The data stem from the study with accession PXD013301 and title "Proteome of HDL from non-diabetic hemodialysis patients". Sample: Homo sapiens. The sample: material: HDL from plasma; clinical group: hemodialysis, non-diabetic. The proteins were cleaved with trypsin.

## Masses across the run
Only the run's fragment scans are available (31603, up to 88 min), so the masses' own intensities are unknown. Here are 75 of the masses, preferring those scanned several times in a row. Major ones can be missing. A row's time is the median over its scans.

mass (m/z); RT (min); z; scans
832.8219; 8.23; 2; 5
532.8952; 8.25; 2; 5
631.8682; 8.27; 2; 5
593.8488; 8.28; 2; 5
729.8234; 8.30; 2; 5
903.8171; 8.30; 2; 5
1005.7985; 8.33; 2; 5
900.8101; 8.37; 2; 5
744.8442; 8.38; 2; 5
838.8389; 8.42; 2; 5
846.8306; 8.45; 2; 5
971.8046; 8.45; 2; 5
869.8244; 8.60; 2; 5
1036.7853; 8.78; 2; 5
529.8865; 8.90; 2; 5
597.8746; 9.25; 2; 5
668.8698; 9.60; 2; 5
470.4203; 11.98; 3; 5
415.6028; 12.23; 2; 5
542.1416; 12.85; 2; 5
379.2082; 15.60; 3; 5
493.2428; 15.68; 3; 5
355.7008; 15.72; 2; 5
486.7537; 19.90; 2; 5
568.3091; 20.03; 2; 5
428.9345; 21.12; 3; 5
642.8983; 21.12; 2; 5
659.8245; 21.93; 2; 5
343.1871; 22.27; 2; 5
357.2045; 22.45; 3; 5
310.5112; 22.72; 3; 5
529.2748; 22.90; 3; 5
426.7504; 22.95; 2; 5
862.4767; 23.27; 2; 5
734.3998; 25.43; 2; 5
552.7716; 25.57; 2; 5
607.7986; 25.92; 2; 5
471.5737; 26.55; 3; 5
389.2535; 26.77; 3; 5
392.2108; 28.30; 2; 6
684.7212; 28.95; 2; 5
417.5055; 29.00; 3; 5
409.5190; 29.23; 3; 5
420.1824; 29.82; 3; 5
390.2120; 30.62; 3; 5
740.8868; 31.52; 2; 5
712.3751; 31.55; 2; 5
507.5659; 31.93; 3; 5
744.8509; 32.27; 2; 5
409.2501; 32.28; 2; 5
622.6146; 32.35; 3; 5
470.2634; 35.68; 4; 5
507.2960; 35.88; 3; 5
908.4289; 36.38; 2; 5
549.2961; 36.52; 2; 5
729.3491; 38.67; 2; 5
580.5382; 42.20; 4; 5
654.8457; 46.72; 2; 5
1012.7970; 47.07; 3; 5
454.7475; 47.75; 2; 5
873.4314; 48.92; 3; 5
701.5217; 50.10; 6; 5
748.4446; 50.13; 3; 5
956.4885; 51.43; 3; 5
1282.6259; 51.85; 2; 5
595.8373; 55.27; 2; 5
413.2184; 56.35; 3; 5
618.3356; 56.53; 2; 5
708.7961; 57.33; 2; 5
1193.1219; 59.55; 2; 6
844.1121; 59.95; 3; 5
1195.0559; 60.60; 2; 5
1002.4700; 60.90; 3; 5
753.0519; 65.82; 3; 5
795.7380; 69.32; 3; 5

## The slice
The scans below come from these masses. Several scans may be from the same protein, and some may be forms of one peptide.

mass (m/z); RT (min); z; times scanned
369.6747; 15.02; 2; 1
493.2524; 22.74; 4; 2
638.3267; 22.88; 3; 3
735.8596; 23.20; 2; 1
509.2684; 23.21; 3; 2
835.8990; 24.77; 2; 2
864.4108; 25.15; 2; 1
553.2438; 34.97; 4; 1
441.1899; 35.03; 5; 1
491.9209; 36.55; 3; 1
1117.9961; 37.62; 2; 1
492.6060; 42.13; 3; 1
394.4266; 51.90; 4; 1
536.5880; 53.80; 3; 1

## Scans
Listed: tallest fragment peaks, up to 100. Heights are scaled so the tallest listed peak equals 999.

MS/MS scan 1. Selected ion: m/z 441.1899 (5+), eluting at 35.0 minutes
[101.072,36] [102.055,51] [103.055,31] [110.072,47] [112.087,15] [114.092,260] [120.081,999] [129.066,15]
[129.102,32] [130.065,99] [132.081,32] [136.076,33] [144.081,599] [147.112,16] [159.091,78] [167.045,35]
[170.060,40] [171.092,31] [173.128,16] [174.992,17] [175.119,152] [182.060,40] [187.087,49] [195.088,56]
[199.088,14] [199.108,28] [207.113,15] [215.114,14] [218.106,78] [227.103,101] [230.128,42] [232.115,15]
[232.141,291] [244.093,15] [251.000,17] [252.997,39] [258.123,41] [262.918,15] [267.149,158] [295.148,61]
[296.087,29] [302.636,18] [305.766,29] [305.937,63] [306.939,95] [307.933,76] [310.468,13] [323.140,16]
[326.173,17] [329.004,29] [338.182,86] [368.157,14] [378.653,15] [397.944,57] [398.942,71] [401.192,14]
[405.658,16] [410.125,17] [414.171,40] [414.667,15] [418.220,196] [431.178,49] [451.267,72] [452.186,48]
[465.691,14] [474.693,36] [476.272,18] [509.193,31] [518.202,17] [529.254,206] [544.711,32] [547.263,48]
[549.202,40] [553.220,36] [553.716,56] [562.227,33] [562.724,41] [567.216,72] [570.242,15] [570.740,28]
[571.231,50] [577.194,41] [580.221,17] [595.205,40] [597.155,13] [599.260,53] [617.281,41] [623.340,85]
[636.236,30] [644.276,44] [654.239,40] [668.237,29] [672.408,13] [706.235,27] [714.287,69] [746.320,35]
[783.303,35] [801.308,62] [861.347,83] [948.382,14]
ID: FFGHGAEDSLADQAANEWGR, carrying an aluminium ion in place of three protons (+23.958 Da) at an undetermined site, probability 90%
Labelled peaks:
y1 175.119
y2 232.141
y3 418.220
y4 571.231
y6^2+ 378.653
y7^2+ 414.171
b2 295.148
b6 617.281
b7 746.320
b8 861.347
b8^2+ 431.178
b9 948.382
b9^2+ 474.693
y2-NH3 215.114
y3-NH3 401.192
y4-H2O 553.220
y5-NH3 668.237
y7-NH3^2+ 405.658
y10-H2O^2+ 562.227
y10-NH3^2+ 562.724
b9-H2O^2+ 465.691
a2 267.149
int. AANE[+23.9581] 410.125
Q immonium 101.072
E immonium 102.055
H immonium 110.072
R-NH3 immonium 112.087
F immonium 120.081
W immonium 159.091

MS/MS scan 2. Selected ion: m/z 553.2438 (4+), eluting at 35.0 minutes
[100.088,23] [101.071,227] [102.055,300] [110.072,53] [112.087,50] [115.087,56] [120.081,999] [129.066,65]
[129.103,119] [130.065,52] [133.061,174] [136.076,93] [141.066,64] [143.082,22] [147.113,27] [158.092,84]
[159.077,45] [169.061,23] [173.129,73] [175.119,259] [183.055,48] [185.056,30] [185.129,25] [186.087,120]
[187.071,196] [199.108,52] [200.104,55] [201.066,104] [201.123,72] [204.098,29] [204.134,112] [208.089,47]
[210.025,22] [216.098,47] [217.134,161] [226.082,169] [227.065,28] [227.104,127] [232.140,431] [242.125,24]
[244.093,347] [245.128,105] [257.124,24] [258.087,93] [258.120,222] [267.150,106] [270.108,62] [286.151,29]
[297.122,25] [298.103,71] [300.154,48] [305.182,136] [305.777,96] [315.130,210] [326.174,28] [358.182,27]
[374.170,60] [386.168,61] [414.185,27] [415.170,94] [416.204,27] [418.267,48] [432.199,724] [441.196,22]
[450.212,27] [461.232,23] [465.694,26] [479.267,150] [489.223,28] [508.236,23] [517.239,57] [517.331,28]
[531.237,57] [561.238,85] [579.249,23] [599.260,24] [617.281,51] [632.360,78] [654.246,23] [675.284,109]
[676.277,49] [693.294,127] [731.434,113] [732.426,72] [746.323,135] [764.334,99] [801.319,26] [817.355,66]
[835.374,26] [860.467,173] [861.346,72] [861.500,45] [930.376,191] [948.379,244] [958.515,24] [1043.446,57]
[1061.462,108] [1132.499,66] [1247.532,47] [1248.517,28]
Against scan 1, this peptide measures about 8.03 Da heavier. Shared peaks include scan 1's b6, b7, b8, b9, y1 and y2.
ID: FFGHGAEDSLADQAANEW[+31.9898]GR, probability 90%
Labelled peaks:
y1 175.119
y2 232.140
y3 450.212
y4 579.249
y5 693.294
y6 764.334
y7 835.374
b4 489.223
b6 617.281
b7 746.323
b8 861.346
b9 948.379
b10 1061.462
b10^2+ 531.237
b11 1132.499
b12 1247.532
y1-NH3 158.092
y3-H2O 432.199
y4-H2O 561.238
y5-H2O 675.284
y5-NH3 676.277
y7-H2O 817.355
b9-H2O 930.376
b9-H2O^2+ 465.694
b10-H2O 1043.446
a2 267.150
a4 461.232
int. AAN 257.124
int. LAD 300.154
int. ADQ 315.130
int. ADQA 386.168
Q immonium 101.071
E immonium 102.055
H immonium 110.072
R-NH3 immonium 112.087
F immonium 120.081

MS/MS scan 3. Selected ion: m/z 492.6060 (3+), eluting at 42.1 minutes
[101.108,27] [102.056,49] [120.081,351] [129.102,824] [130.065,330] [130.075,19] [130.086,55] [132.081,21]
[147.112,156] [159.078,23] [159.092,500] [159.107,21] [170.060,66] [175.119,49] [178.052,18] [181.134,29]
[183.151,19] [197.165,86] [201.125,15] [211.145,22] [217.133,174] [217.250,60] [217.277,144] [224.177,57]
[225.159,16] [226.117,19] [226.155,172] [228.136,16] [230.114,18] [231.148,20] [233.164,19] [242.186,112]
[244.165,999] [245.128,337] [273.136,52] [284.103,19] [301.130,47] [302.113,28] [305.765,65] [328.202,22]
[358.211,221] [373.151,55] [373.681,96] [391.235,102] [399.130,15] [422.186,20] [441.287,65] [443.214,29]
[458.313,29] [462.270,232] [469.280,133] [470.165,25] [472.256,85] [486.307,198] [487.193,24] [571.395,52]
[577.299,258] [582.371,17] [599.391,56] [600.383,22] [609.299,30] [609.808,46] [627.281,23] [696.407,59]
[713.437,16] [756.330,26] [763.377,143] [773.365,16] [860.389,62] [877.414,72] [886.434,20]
ID: KLPFLNWDAFPK, probability 99%
Labelled peaks:
y1 147.112
y2 244.165
y3 391.235
y4 462.270
y5 577.299
y6 763.377
y7 877.414
b2 242.186
b4 486.307
b5 599.391
b6 713.437
y1-H2O 129.102
y1-NH3 130.086
y2-H2O 226.155
y6-NH3^2+ 373.681
y7-NH3 860.389
y10-NH3^2+ 609.299
b2-H2O 224.177
b2-NH3 225.159
b4-NH3 469.280
b6-NH3 696.407
a1 101.108
a4 458.313
a5 571.395
int. LP-CO 183.151
int. LP 211.145
int. PF-CO 217.133
int. LN 228.136
int. PF 245.128
int. NW-CO 273.136
int. NW 301.130
int. WD 302.113
int. LPF 358.211
int. WDA 373.151
int. PFLN 472.256
int. NWDA 487.193
int. PFLNWD 773.365
F immonium 120.081
W immonium 159.092

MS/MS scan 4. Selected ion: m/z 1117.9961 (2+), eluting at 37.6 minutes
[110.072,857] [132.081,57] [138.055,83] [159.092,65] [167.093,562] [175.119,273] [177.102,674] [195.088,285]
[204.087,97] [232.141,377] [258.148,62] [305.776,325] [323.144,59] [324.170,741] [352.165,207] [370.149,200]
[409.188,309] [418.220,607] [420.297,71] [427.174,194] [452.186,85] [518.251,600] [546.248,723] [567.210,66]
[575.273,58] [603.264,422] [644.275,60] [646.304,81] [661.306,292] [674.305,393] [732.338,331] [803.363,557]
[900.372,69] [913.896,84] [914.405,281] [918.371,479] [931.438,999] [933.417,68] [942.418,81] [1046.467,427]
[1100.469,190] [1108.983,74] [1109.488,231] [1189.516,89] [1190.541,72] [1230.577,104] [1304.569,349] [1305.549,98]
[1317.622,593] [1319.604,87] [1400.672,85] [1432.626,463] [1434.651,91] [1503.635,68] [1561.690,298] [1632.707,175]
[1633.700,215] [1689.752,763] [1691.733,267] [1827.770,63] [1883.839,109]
Relative to scan 1, this peptide measures about 33.06 Da heavier. Shared peaks include scan 1's y1, y2 and y3.
ID: [+57.0215]-FFGHGAEDSLADQAANEWGR, probability 75%
Labelled peaks:
y1 175.119
y2 232.141
y3 418.220
y5 661.306
y6 732.338
y8 931.438
y9 1046.467
y11 1230.577
y12 1317.622
y14 1561.690
y15 1632.707
y16 1689.752
y17^2+ 913.896
y18 1883.839
y18^2+ 942.418
b2 352.165
b3 409.188
b4 546.248
b5 603.264
b6 674.305
b7 803.363
b8 918.371
b11 1189.516
b12 1304.569
b13 1432.626
b14 1503.635
y5-NH3 644.275
y8-NH3 914.405
y18-H2O^2+ 933.417
b8-H2O 900.372
b10-H2O 1100.469
a1 177.102
a2 324.170
a4 518.251
a5 575.273
parent-H2O^2+ 1108.983
parent-NH3^2+ 1109.488
int. GH-CO 167.093
int. GH 195.088
int. GHGA 323.144
H immonium 110.072
W immonium 159.092
y15 iso1 1633.700

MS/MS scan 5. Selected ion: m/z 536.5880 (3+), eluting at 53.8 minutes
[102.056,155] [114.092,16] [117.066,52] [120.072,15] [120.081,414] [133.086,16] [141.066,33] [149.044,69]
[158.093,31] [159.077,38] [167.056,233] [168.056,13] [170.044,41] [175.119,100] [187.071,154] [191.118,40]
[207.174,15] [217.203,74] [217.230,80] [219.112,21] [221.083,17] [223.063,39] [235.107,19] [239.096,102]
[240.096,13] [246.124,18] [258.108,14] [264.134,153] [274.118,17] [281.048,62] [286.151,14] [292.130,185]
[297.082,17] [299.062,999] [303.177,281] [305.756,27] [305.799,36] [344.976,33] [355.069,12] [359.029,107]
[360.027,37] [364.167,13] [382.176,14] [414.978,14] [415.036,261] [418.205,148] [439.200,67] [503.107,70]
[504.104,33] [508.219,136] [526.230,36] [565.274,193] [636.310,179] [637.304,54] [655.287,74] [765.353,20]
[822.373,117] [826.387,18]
ID: [+57.0215]-SFFSFLGEAFDGAR, probability 70%
Labelled peaks:
y1 175.119
y3 303.177
y4 418.205
y5 565.274
y6 636.310
y7 765.353
y8 822.373
b2 292.130
b3 439.200
b4 526.230
y1-NH3 158.093
y3-NH3 286.151
b2-H2O 274.118
b4-H2O 508.219
b5-H2O 655.287
a1 117.066
a2 264.134
int. GE-CO 159.077
int. GE 187.071
int. AF-CO 191.118
int. AF 219.112
int. FS 235.107
int. GEA-H2O 240.096
int. GEA 258.108
int. FFS-H2O 364.167
int. FFS 382.176
E immonium 102.056
F immonium 120.081

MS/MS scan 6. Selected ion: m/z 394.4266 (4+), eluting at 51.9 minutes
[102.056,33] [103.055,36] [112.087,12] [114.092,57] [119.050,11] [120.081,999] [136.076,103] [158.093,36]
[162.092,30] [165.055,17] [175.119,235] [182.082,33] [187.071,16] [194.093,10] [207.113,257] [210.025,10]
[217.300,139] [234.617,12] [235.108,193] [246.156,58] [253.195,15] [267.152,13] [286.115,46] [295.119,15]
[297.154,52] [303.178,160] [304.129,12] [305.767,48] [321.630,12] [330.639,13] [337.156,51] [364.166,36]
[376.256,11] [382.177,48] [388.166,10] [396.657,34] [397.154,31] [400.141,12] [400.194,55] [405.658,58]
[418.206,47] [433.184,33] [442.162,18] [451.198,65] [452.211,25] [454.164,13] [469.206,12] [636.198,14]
ID: SFFSFLGEAFDGAR and an aluminium ion in place of three protons (+23.958 Da), position not fixed by the fragments, probability 90%
Labelled peaks:
y1 175.119
y2 246.156
y3 303.178
y4 442.162
y5^2+ 295.119
y6^2+ 330.639
b2 235.108
b3 382.177
b4 469.206
y1-NH3 158.093
y5-H2O^2+ 286.115
y6-H2O^2+ 321.630
b3-H2O 364.166
b4-H2O 451.198
a2 207.113
int. GE 187.071
E immonium 102.056
R-NH3 immonium 112.087
F immonium 120.081

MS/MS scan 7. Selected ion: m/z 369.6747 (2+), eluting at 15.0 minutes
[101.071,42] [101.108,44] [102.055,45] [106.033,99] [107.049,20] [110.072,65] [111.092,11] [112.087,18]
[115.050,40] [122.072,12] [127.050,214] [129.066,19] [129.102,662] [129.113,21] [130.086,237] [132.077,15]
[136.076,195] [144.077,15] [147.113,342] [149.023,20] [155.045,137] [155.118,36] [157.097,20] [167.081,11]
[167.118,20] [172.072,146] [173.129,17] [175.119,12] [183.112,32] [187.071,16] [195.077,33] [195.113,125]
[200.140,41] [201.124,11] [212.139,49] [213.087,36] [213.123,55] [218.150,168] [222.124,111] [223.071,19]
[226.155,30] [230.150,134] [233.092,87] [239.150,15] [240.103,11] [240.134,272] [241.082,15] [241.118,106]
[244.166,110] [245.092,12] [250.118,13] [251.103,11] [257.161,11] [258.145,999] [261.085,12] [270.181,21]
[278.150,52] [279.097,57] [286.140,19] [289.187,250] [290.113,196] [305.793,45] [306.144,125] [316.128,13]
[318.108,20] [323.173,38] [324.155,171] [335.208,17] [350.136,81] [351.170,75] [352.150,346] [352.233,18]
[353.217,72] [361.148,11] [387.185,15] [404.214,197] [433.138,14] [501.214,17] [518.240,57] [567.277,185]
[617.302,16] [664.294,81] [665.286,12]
ID: GNYDAAK, probability 99%
Labelled peaks:
y1 147.113
y2 218.150
y3 289.187
y4 404.214
y5 567.277
b2 172.072
y1-H2O 129.102
y1-NH3 130.086
y2-H2O 200.140
y2-NH3 201.124
y4-NH3 387.185
y6-NH3 664.294
b2-NH3 155.045
b3-NH3 318.108
b4-NH3 433.138
a2 144.077
int. YDA 350.136
K immonium 101.108
Y immonium 136.076

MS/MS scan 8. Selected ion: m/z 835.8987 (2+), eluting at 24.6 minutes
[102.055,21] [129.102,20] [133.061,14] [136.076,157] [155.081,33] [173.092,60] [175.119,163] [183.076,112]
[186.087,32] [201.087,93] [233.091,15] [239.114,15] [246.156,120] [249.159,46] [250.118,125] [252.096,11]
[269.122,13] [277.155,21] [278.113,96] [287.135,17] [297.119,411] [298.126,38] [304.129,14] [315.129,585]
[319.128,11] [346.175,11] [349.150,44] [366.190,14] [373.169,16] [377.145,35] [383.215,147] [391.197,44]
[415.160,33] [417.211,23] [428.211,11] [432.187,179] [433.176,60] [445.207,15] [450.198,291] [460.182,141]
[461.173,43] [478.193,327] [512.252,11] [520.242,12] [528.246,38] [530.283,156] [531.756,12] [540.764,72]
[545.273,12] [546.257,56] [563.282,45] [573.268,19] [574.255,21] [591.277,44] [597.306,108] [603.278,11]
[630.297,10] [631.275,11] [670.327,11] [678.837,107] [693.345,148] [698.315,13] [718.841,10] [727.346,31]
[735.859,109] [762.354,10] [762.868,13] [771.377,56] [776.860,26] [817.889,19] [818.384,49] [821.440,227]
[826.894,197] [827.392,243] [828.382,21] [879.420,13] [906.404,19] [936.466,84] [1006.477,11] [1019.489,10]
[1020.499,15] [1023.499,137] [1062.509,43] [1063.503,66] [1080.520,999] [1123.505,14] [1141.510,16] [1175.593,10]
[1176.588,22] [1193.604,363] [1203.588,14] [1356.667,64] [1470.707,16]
ID: EANYIGSDKYFHAR, probability 99%
Labelled peaks:
y1 175.119
y2 246.156
y3 383.215
y4 530.283
y5 693.345
y6 821.440
y7 936.466
y8 1023.499
y8^2+ 512.252
y9 1080.520
y9^2+ 540.764
y10 1193.604
y10^2+ 597.306
y11 1356.667
y11^2+ 678.837
y12 1470.707
y12^2+ 735.859
y13^2+ 771.377
b2 201.087
b3 315.129
b4 478.193
b5 591.277
b10 1141.510
y3-NH3 366.190
y8-NH3 1006.477
y9-H2O 1062.509
y9-NH3 1063.503
y9-H2O^2+ 531.756
y10-H2O 1175.593
y10-NH3 1176.588
y11-NH3^2+ 670.327
y12-NH3^2+ 727.346
y13-NH3^2+ 762.868
b2-H2O 183.076
b3-H2O 297.119
b4-H2O 460.182
b5-H2O 573.268
b5-NH3 574.255
b6-NH3 631.275
b10-H2O 1123.505
a1 102.055
a2 173.092
a3 287.135
a4 450.198
a5 563.282
parent-H2O^2+ 826.894
parent-NH3^2+ 827.392
int. AN 186.087
int. YI-CO 249.159
int. NY-CO 250.118
int. YI 277.155
int. NY 278.113
int. ANY 349.150
int. IGSD 373.169
int. NYI 391.197
Y immonium 136.076

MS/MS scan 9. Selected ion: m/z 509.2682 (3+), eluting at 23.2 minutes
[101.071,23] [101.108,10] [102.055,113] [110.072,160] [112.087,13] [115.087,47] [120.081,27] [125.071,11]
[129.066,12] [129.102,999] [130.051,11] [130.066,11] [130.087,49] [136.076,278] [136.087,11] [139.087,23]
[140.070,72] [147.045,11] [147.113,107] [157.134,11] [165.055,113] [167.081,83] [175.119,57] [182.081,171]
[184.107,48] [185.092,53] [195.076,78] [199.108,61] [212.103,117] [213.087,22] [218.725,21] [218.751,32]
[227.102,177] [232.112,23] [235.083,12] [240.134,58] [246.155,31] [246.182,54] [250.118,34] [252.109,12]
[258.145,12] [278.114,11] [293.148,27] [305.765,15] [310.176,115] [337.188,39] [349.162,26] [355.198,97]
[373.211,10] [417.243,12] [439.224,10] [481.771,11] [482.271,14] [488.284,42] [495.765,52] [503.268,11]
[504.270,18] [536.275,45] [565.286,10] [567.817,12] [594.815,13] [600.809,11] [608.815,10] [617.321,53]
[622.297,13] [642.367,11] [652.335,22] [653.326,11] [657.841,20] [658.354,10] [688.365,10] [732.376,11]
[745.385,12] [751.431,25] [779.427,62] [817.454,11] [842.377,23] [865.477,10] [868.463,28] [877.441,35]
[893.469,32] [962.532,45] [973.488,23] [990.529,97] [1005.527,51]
ID: PNHFRPAGLPEKY, probability 99%
Labelled peaks:
y1 182.081
y2 310.176
y3 439.224
y4 536.275
b2 212.103
b3 349.162
b5 652.335
b8 877.441
b9 990.529
b9^2+ 495.765
b11^2+ 608.815
y2-NH3 293.148
y6-H2O 688.365
b2-NH3 195.076
b9-NH3 973.488
a2 184.107
a9 962.532
parent-H2O^3+ 503.268
int. PEK-H2O 337.188
int. PEK 355.198
K immonium 101.108
E immonium 102.055
H immonium 110.072
R-NH3 immonium 112.087
F immonium 120.081
Y immonium 136.076

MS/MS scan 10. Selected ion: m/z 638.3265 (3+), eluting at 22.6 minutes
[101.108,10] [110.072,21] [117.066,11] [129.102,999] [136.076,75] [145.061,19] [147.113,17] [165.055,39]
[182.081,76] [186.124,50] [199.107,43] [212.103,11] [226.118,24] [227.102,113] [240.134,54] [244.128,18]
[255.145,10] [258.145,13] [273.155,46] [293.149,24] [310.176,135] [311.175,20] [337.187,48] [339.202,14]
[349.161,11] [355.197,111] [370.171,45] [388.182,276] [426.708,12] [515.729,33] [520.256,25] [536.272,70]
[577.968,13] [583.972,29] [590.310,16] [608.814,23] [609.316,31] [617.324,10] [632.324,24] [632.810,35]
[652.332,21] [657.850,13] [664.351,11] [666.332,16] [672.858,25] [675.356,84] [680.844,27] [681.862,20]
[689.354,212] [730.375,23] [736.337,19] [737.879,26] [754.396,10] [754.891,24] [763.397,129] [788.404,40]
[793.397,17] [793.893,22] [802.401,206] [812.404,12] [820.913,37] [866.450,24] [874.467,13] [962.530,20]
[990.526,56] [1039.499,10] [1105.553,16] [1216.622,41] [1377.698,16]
Compared with scan 9, the neutral mass is about 387.17 Da heavier. Shared peaks include scan 9's y1, y2 and y4. Shifted by that mass, divided by the ion's charge: that scan's b3 to 736.337 (b7 here), b5 to 1039.499 (b9 here), b9 to 1377.698 (b13 here), b9^2+ to 689.354 (b13^2+ here), b11^2+ to 802.401 (b15^2+ here).
ID: SGKDPNHFRPAGLPEKY, probability 99%
Labelled peaks:
y1 182.081
y2 310.176
y4 536.272
y8 874.467
y11^2+ 657.850
y13^2+ 763.397
y14^2+ 820.913
y15^3+ 590.310
y16^3+ 609.316
b2 145.061
b3 273.155
b4 388.182
b7 736.337
b9 1039.499
b9^2+ 520.256
b12^2+ 632.810
b13 1377.698
b13^2+ 689.354
b14^2+ 737.879
b15^2+ 802.401
b16^2+ 866.450
y2-NH3 293.149
y13-H2O^2+ 754.396
y13-NH3^2+ 754.891
y14-NH3^2+ 812.404
b3-H2O 255.145
b4-H2O 370.171
b13-NH3^2+ 680.844
b15-H2O^2+ 793.397
b15-NH3^2+ 793.893
a2 117.066
parent-H2O^3+ 632.324
int. GK 186.124
int. PE-CO 199.107
int. PN 212.103
int. PAG 226.118
int. PE 227.102
int. EK-H2O 240.134
int. KD 244.128
int. EK 258.145
int. PEK-H2O 337.187
int. PAGL 339.202
int. PNH 349.161
int. PEK 355.197
int. PNHFR 652.332
K immonium 101.108
H immonium 110.072
Y immonium 136.076

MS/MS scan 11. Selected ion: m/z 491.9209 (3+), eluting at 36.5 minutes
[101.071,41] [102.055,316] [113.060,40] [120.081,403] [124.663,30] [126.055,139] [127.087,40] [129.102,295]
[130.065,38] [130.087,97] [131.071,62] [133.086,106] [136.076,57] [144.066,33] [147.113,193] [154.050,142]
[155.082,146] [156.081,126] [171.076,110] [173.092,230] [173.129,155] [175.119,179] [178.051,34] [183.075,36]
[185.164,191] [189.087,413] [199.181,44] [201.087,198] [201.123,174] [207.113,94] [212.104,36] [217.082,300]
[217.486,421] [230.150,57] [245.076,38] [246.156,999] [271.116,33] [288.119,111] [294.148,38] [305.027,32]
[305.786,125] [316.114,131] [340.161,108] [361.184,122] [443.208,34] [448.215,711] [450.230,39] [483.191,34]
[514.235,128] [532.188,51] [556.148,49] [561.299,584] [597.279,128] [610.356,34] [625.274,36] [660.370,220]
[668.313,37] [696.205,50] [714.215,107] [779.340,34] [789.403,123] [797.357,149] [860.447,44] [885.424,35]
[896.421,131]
ID: GPGGAWAAEVITDAR selected as M+3, probability 99%
Labelled peaks:
y1 175.119
y2 246.156
y3 361.184
b2 155.082
b3 212.104
b5 340.161
b7 597.279
b8 668.313
b9 797.357
b10 896.421
b9-H2O 779.340
a2 127.087
int. TDA 288.119
E immonium 102.055

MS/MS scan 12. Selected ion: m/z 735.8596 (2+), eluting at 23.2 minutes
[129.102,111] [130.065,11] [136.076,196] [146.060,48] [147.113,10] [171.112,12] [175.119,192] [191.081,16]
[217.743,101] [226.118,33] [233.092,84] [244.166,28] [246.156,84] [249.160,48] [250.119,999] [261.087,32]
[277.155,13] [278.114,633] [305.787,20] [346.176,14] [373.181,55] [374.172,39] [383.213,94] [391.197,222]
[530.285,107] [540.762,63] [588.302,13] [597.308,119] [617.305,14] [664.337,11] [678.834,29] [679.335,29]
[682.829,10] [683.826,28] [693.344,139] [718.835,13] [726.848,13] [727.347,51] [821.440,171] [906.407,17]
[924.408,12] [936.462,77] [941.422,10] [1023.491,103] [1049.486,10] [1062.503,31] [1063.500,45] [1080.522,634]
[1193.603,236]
Against scan 8, the neutral mass is about 200.08 Da lighter. Recurring here: that scan's y6, y7, y8, y9, y9^2+, y10, y10^2+ and y11^2+. Moved by the same mass: scan 8's b4 to 278.114 (b2 here), b5 to 391.197 (b3 here), b10 to 941.422 (b8 here).
ID: NYIGSDKYFHAR, probability 99%
Labelled peaks:
y1 175.119
y2 246.156
y3 383.213
y4 530.285
y5 693.344
y6 821.440
y7 936.462
y8 1023.491
y9 1080.522
y9^2+ 540.762
y10 1193.603
y10^2+ 597.308
y11^2+ 678.834
b2 278.114
b3 391.197
b8 941.422
y9-H2O 1062.503
y9-NH3 1063.500
y10-H2O^2+ 588.302
b2-NH3 261.087
b3-H2O 373.181
b3-NH3 374.172
b8-NH3 924.408
a2 250.119
parent-H2O^2+ 726.848
parent-NH3^2+ 727.347
int. IG 171.112
int. YI-CO 249.160
int. YI 277.155
Y immonium 136.076
y11^2+ iso1 679.335

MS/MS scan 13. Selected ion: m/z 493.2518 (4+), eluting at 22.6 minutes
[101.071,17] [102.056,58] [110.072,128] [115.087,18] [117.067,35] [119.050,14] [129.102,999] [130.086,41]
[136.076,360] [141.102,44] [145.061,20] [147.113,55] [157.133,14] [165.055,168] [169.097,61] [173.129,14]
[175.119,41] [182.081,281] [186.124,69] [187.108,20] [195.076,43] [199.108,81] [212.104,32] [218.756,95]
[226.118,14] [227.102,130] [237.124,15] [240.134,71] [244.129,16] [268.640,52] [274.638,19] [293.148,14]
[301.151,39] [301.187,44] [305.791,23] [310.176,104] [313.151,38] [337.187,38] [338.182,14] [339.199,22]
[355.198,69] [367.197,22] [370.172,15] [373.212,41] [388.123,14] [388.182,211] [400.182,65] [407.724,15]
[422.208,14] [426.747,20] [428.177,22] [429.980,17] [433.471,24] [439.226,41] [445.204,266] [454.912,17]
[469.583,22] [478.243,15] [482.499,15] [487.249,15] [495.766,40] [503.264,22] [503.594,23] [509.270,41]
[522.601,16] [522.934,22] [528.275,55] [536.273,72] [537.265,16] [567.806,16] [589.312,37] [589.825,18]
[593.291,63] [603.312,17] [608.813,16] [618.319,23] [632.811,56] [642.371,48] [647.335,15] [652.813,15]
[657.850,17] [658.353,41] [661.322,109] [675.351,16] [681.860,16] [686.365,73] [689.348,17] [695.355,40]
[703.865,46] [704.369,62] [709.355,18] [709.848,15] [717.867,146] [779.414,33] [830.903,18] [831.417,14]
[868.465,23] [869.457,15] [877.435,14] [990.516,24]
ID: SGKDPNH[+57.0215]FRPAGLPEKY, probability 30% / [+57.0215]-SGKDPNHFRPAGLPEKY, probability 25% / SGK[+57.0215]DPNHFRPAGLPEKY, probability 15%
Labelled peaks, assuming the first:
y1 182.081
y2 310.176
y4 536.273
y4^2+ 268.640
y11^2+ 686.365
y13^3+ 528.275
b2 145.061
b4 388.182
b11^2+ 632.811
b11^3+ 422.208
b12^2+ 661.322
b13^2+ 717.867
b15^2+ 830.903
y2-NH3 293.148
y6-NH3 689.348
b4-H2O 370.172
b12-NH3^2+ 652.813
b13-NH3^2+ 709.355
a2 117.067
int. PAG 226.118
int. GKD 301.151
int. PEK-H2O 337.187
int. PEK 355.198
E immonium 102.056
H immonium 110.072
Y immonium 136.076

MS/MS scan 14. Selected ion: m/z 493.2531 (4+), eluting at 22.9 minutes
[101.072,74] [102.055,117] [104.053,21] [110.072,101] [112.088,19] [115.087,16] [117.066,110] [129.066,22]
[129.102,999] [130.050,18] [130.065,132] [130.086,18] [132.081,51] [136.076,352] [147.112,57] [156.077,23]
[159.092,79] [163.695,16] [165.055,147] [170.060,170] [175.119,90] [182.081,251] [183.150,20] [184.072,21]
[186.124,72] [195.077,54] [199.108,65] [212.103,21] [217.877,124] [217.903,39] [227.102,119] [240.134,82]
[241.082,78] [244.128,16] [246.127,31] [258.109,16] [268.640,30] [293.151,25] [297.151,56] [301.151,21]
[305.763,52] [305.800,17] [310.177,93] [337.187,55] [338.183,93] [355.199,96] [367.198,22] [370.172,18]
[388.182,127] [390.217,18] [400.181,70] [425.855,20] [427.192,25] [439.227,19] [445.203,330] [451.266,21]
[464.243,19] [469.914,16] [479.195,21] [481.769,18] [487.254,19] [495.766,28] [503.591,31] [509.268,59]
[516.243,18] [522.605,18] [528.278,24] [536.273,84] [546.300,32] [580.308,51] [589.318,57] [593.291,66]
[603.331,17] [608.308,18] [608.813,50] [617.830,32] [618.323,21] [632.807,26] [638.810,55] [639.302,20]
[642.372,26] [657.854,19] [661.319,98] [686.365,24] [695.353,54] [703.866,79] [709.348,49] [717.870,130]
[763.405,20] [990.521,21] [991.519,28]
Against scan 10, this peptide measures about 57.03 Da heavier. Recurring here: scan 10's y1, y2, y4, y11^2+ and y13^2+. Shifted by that mass, divided by the ion's charge: that scan's b4 to 445.203, b12^2+ to 661.319, b13^2+ to 717.870.
ID: [+57.0215]-SGKDPNHFRPAGLPEKY, probability 55% / SGK[+57.0215]DPNHFRPAGLPEKY, probability 5%
Labelled peaks, assuming the first:
y1 182.081
y2 310.177
y3 439.227
y4 536.273
y4^2+ 268.640
y10^2+ 589.318
y11^2+ 657.854
y13^2+ 763.405
y13^3+ 509.268
b4 445.203
b11^2+ 632.807
b12^2+ 661.319
b13^2+ 717.870
y2-NH3 293.151
y10-H2O^2+ 580.308
b2-H2O 184.072
b4-H2O 427.192
b7-H2O^2+ 388.182
b13-NH3^2+ 709.348
a1 117.066
int. GKD 301.151
int. PEK-H2O 337.187
int. PEK 355.199
E immonium 102.055
H immonium 110.072
R-NH3 immonium 112.088
Y immonium 136.076

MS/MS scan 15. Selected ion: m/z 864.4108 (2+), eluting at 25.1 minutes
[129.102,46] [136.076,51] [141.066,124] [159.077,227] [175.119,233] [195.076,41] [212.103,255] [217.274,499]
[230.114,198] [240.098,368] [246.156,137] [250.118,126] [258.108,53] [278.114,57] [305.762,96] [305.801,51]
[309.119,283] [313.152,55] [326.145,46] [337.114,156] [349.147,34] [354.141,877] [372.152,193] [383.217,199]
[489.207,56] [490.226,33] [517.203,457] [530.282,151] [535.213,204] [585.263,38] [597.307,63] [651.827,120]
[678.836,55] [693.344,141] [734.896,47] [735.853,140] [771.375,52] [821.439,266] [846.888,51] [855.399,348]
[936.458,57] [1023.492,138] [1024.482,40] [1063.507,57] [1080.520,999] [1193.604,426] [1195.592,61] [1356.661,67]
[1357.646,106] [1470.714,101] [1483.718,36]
Against scan 8, the neutral mass is about 57.02 Da heavier. The peaks in common include that scan's y9, y10, y10^2+, y11, y11^2+, y12, y12^2+ and y13^2+. Shifted by that mass: scan 8's b2 to 258.108, b3 to 372.152, b4 to 535.213.
ID: E[+57.0215]ANYIGSDKYFHAR, probability 65% / [+57.0215]-EANYIGSDKYFHAR, probability 25%
Labelled peaks, assuming the first:
y1 175.119
y2 246.156
y3 383.217
y4 530.282
y5 693.344
y6 821.439
y7 936.458
y8 1023.492
y9 1080.520
y10 1193.604
y10^2+ 597.307
y11 1356.661
y11^2+ 678.836
y12 1470.714
y12^2+ 735.853
y13^2+ 771.375
b2 258.108
b3 372.152
b4 535.213
b2-H2O 240.098
b3-H2O 354.141
b4-H2O 517.203
a1 159.077
a2 230.114
parent-H2O^2+ 855.399
int. NY-CO 250.118
int. NY 278.114
int. ANY 349.147
Y immonium 136.076

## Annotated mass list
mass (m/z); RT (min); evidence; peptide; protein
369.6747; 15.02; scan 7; GNYDAAK; SAA1 (or a close relative)
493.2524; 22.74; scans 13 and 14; [+57.0215]-SGKDPNHFRPAGLPEKY (uncertain); SAA1, if the peptide is right
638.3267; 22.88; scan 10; SGKDPNHFRPAGLPEKY; SAA1
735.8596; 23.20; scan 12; NYIGSDKYFHAR; SAA1 (or a close relative)
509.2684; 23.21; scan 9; PNHFRPAGLPEKY; SAA1 (or a close relative)
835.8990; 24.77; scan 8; EANYIGSDKYFHAR; SAA1 (or a close relative)
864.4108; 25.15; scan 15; E[+57.0215]ANYIGSDKYFHAR (site uncertain); SAA1 (or a close relative)
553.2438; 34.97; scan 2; FFGHGAEDSLADQAANEW[+31.9898]GR; SAA1
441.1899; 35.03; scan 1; FFGHGAEDSLADQAANEWGR, carrying an aluminium ion in place of three protons (+23.958 Da) at an undetermined site; SAA1
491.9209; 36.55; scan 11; GPGGAWAAEVITDAR selected as M+3; SAA1
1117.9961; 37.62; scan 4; [+57.0215]-FFGHGAEDSLADQAANEWGR (uncertain); SAA1, if the peptide is right
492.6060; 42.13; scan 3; KLPFLNWDAFPK; KRTDAP (or a close relative)
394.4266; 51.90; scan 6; SFFSFLGEAFDGAR and an aluminium ion in place of three protons (+23.958 Da), position not fixed by the fragments; SAA1 (or a close relative)
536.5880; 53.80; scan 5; [+57.0215]-SFFSFLGEAFDGAR (uncertain); SAA1 (or a close relative), if the peptide is right

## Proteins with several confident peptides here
- Scans 1, 2, 6, 7, 8, 9, 10, 11, 12 and 15: 8 peptides of Serum amyloid A-1 protein (SAA1, P0DJI8). These scans cover residues 20-33, 44-64, 66-80 and 86-122 of its 122 residues. 5 of the peptides could also come from a close relative. Scans 4, 5, 13 and 14 may belong here too.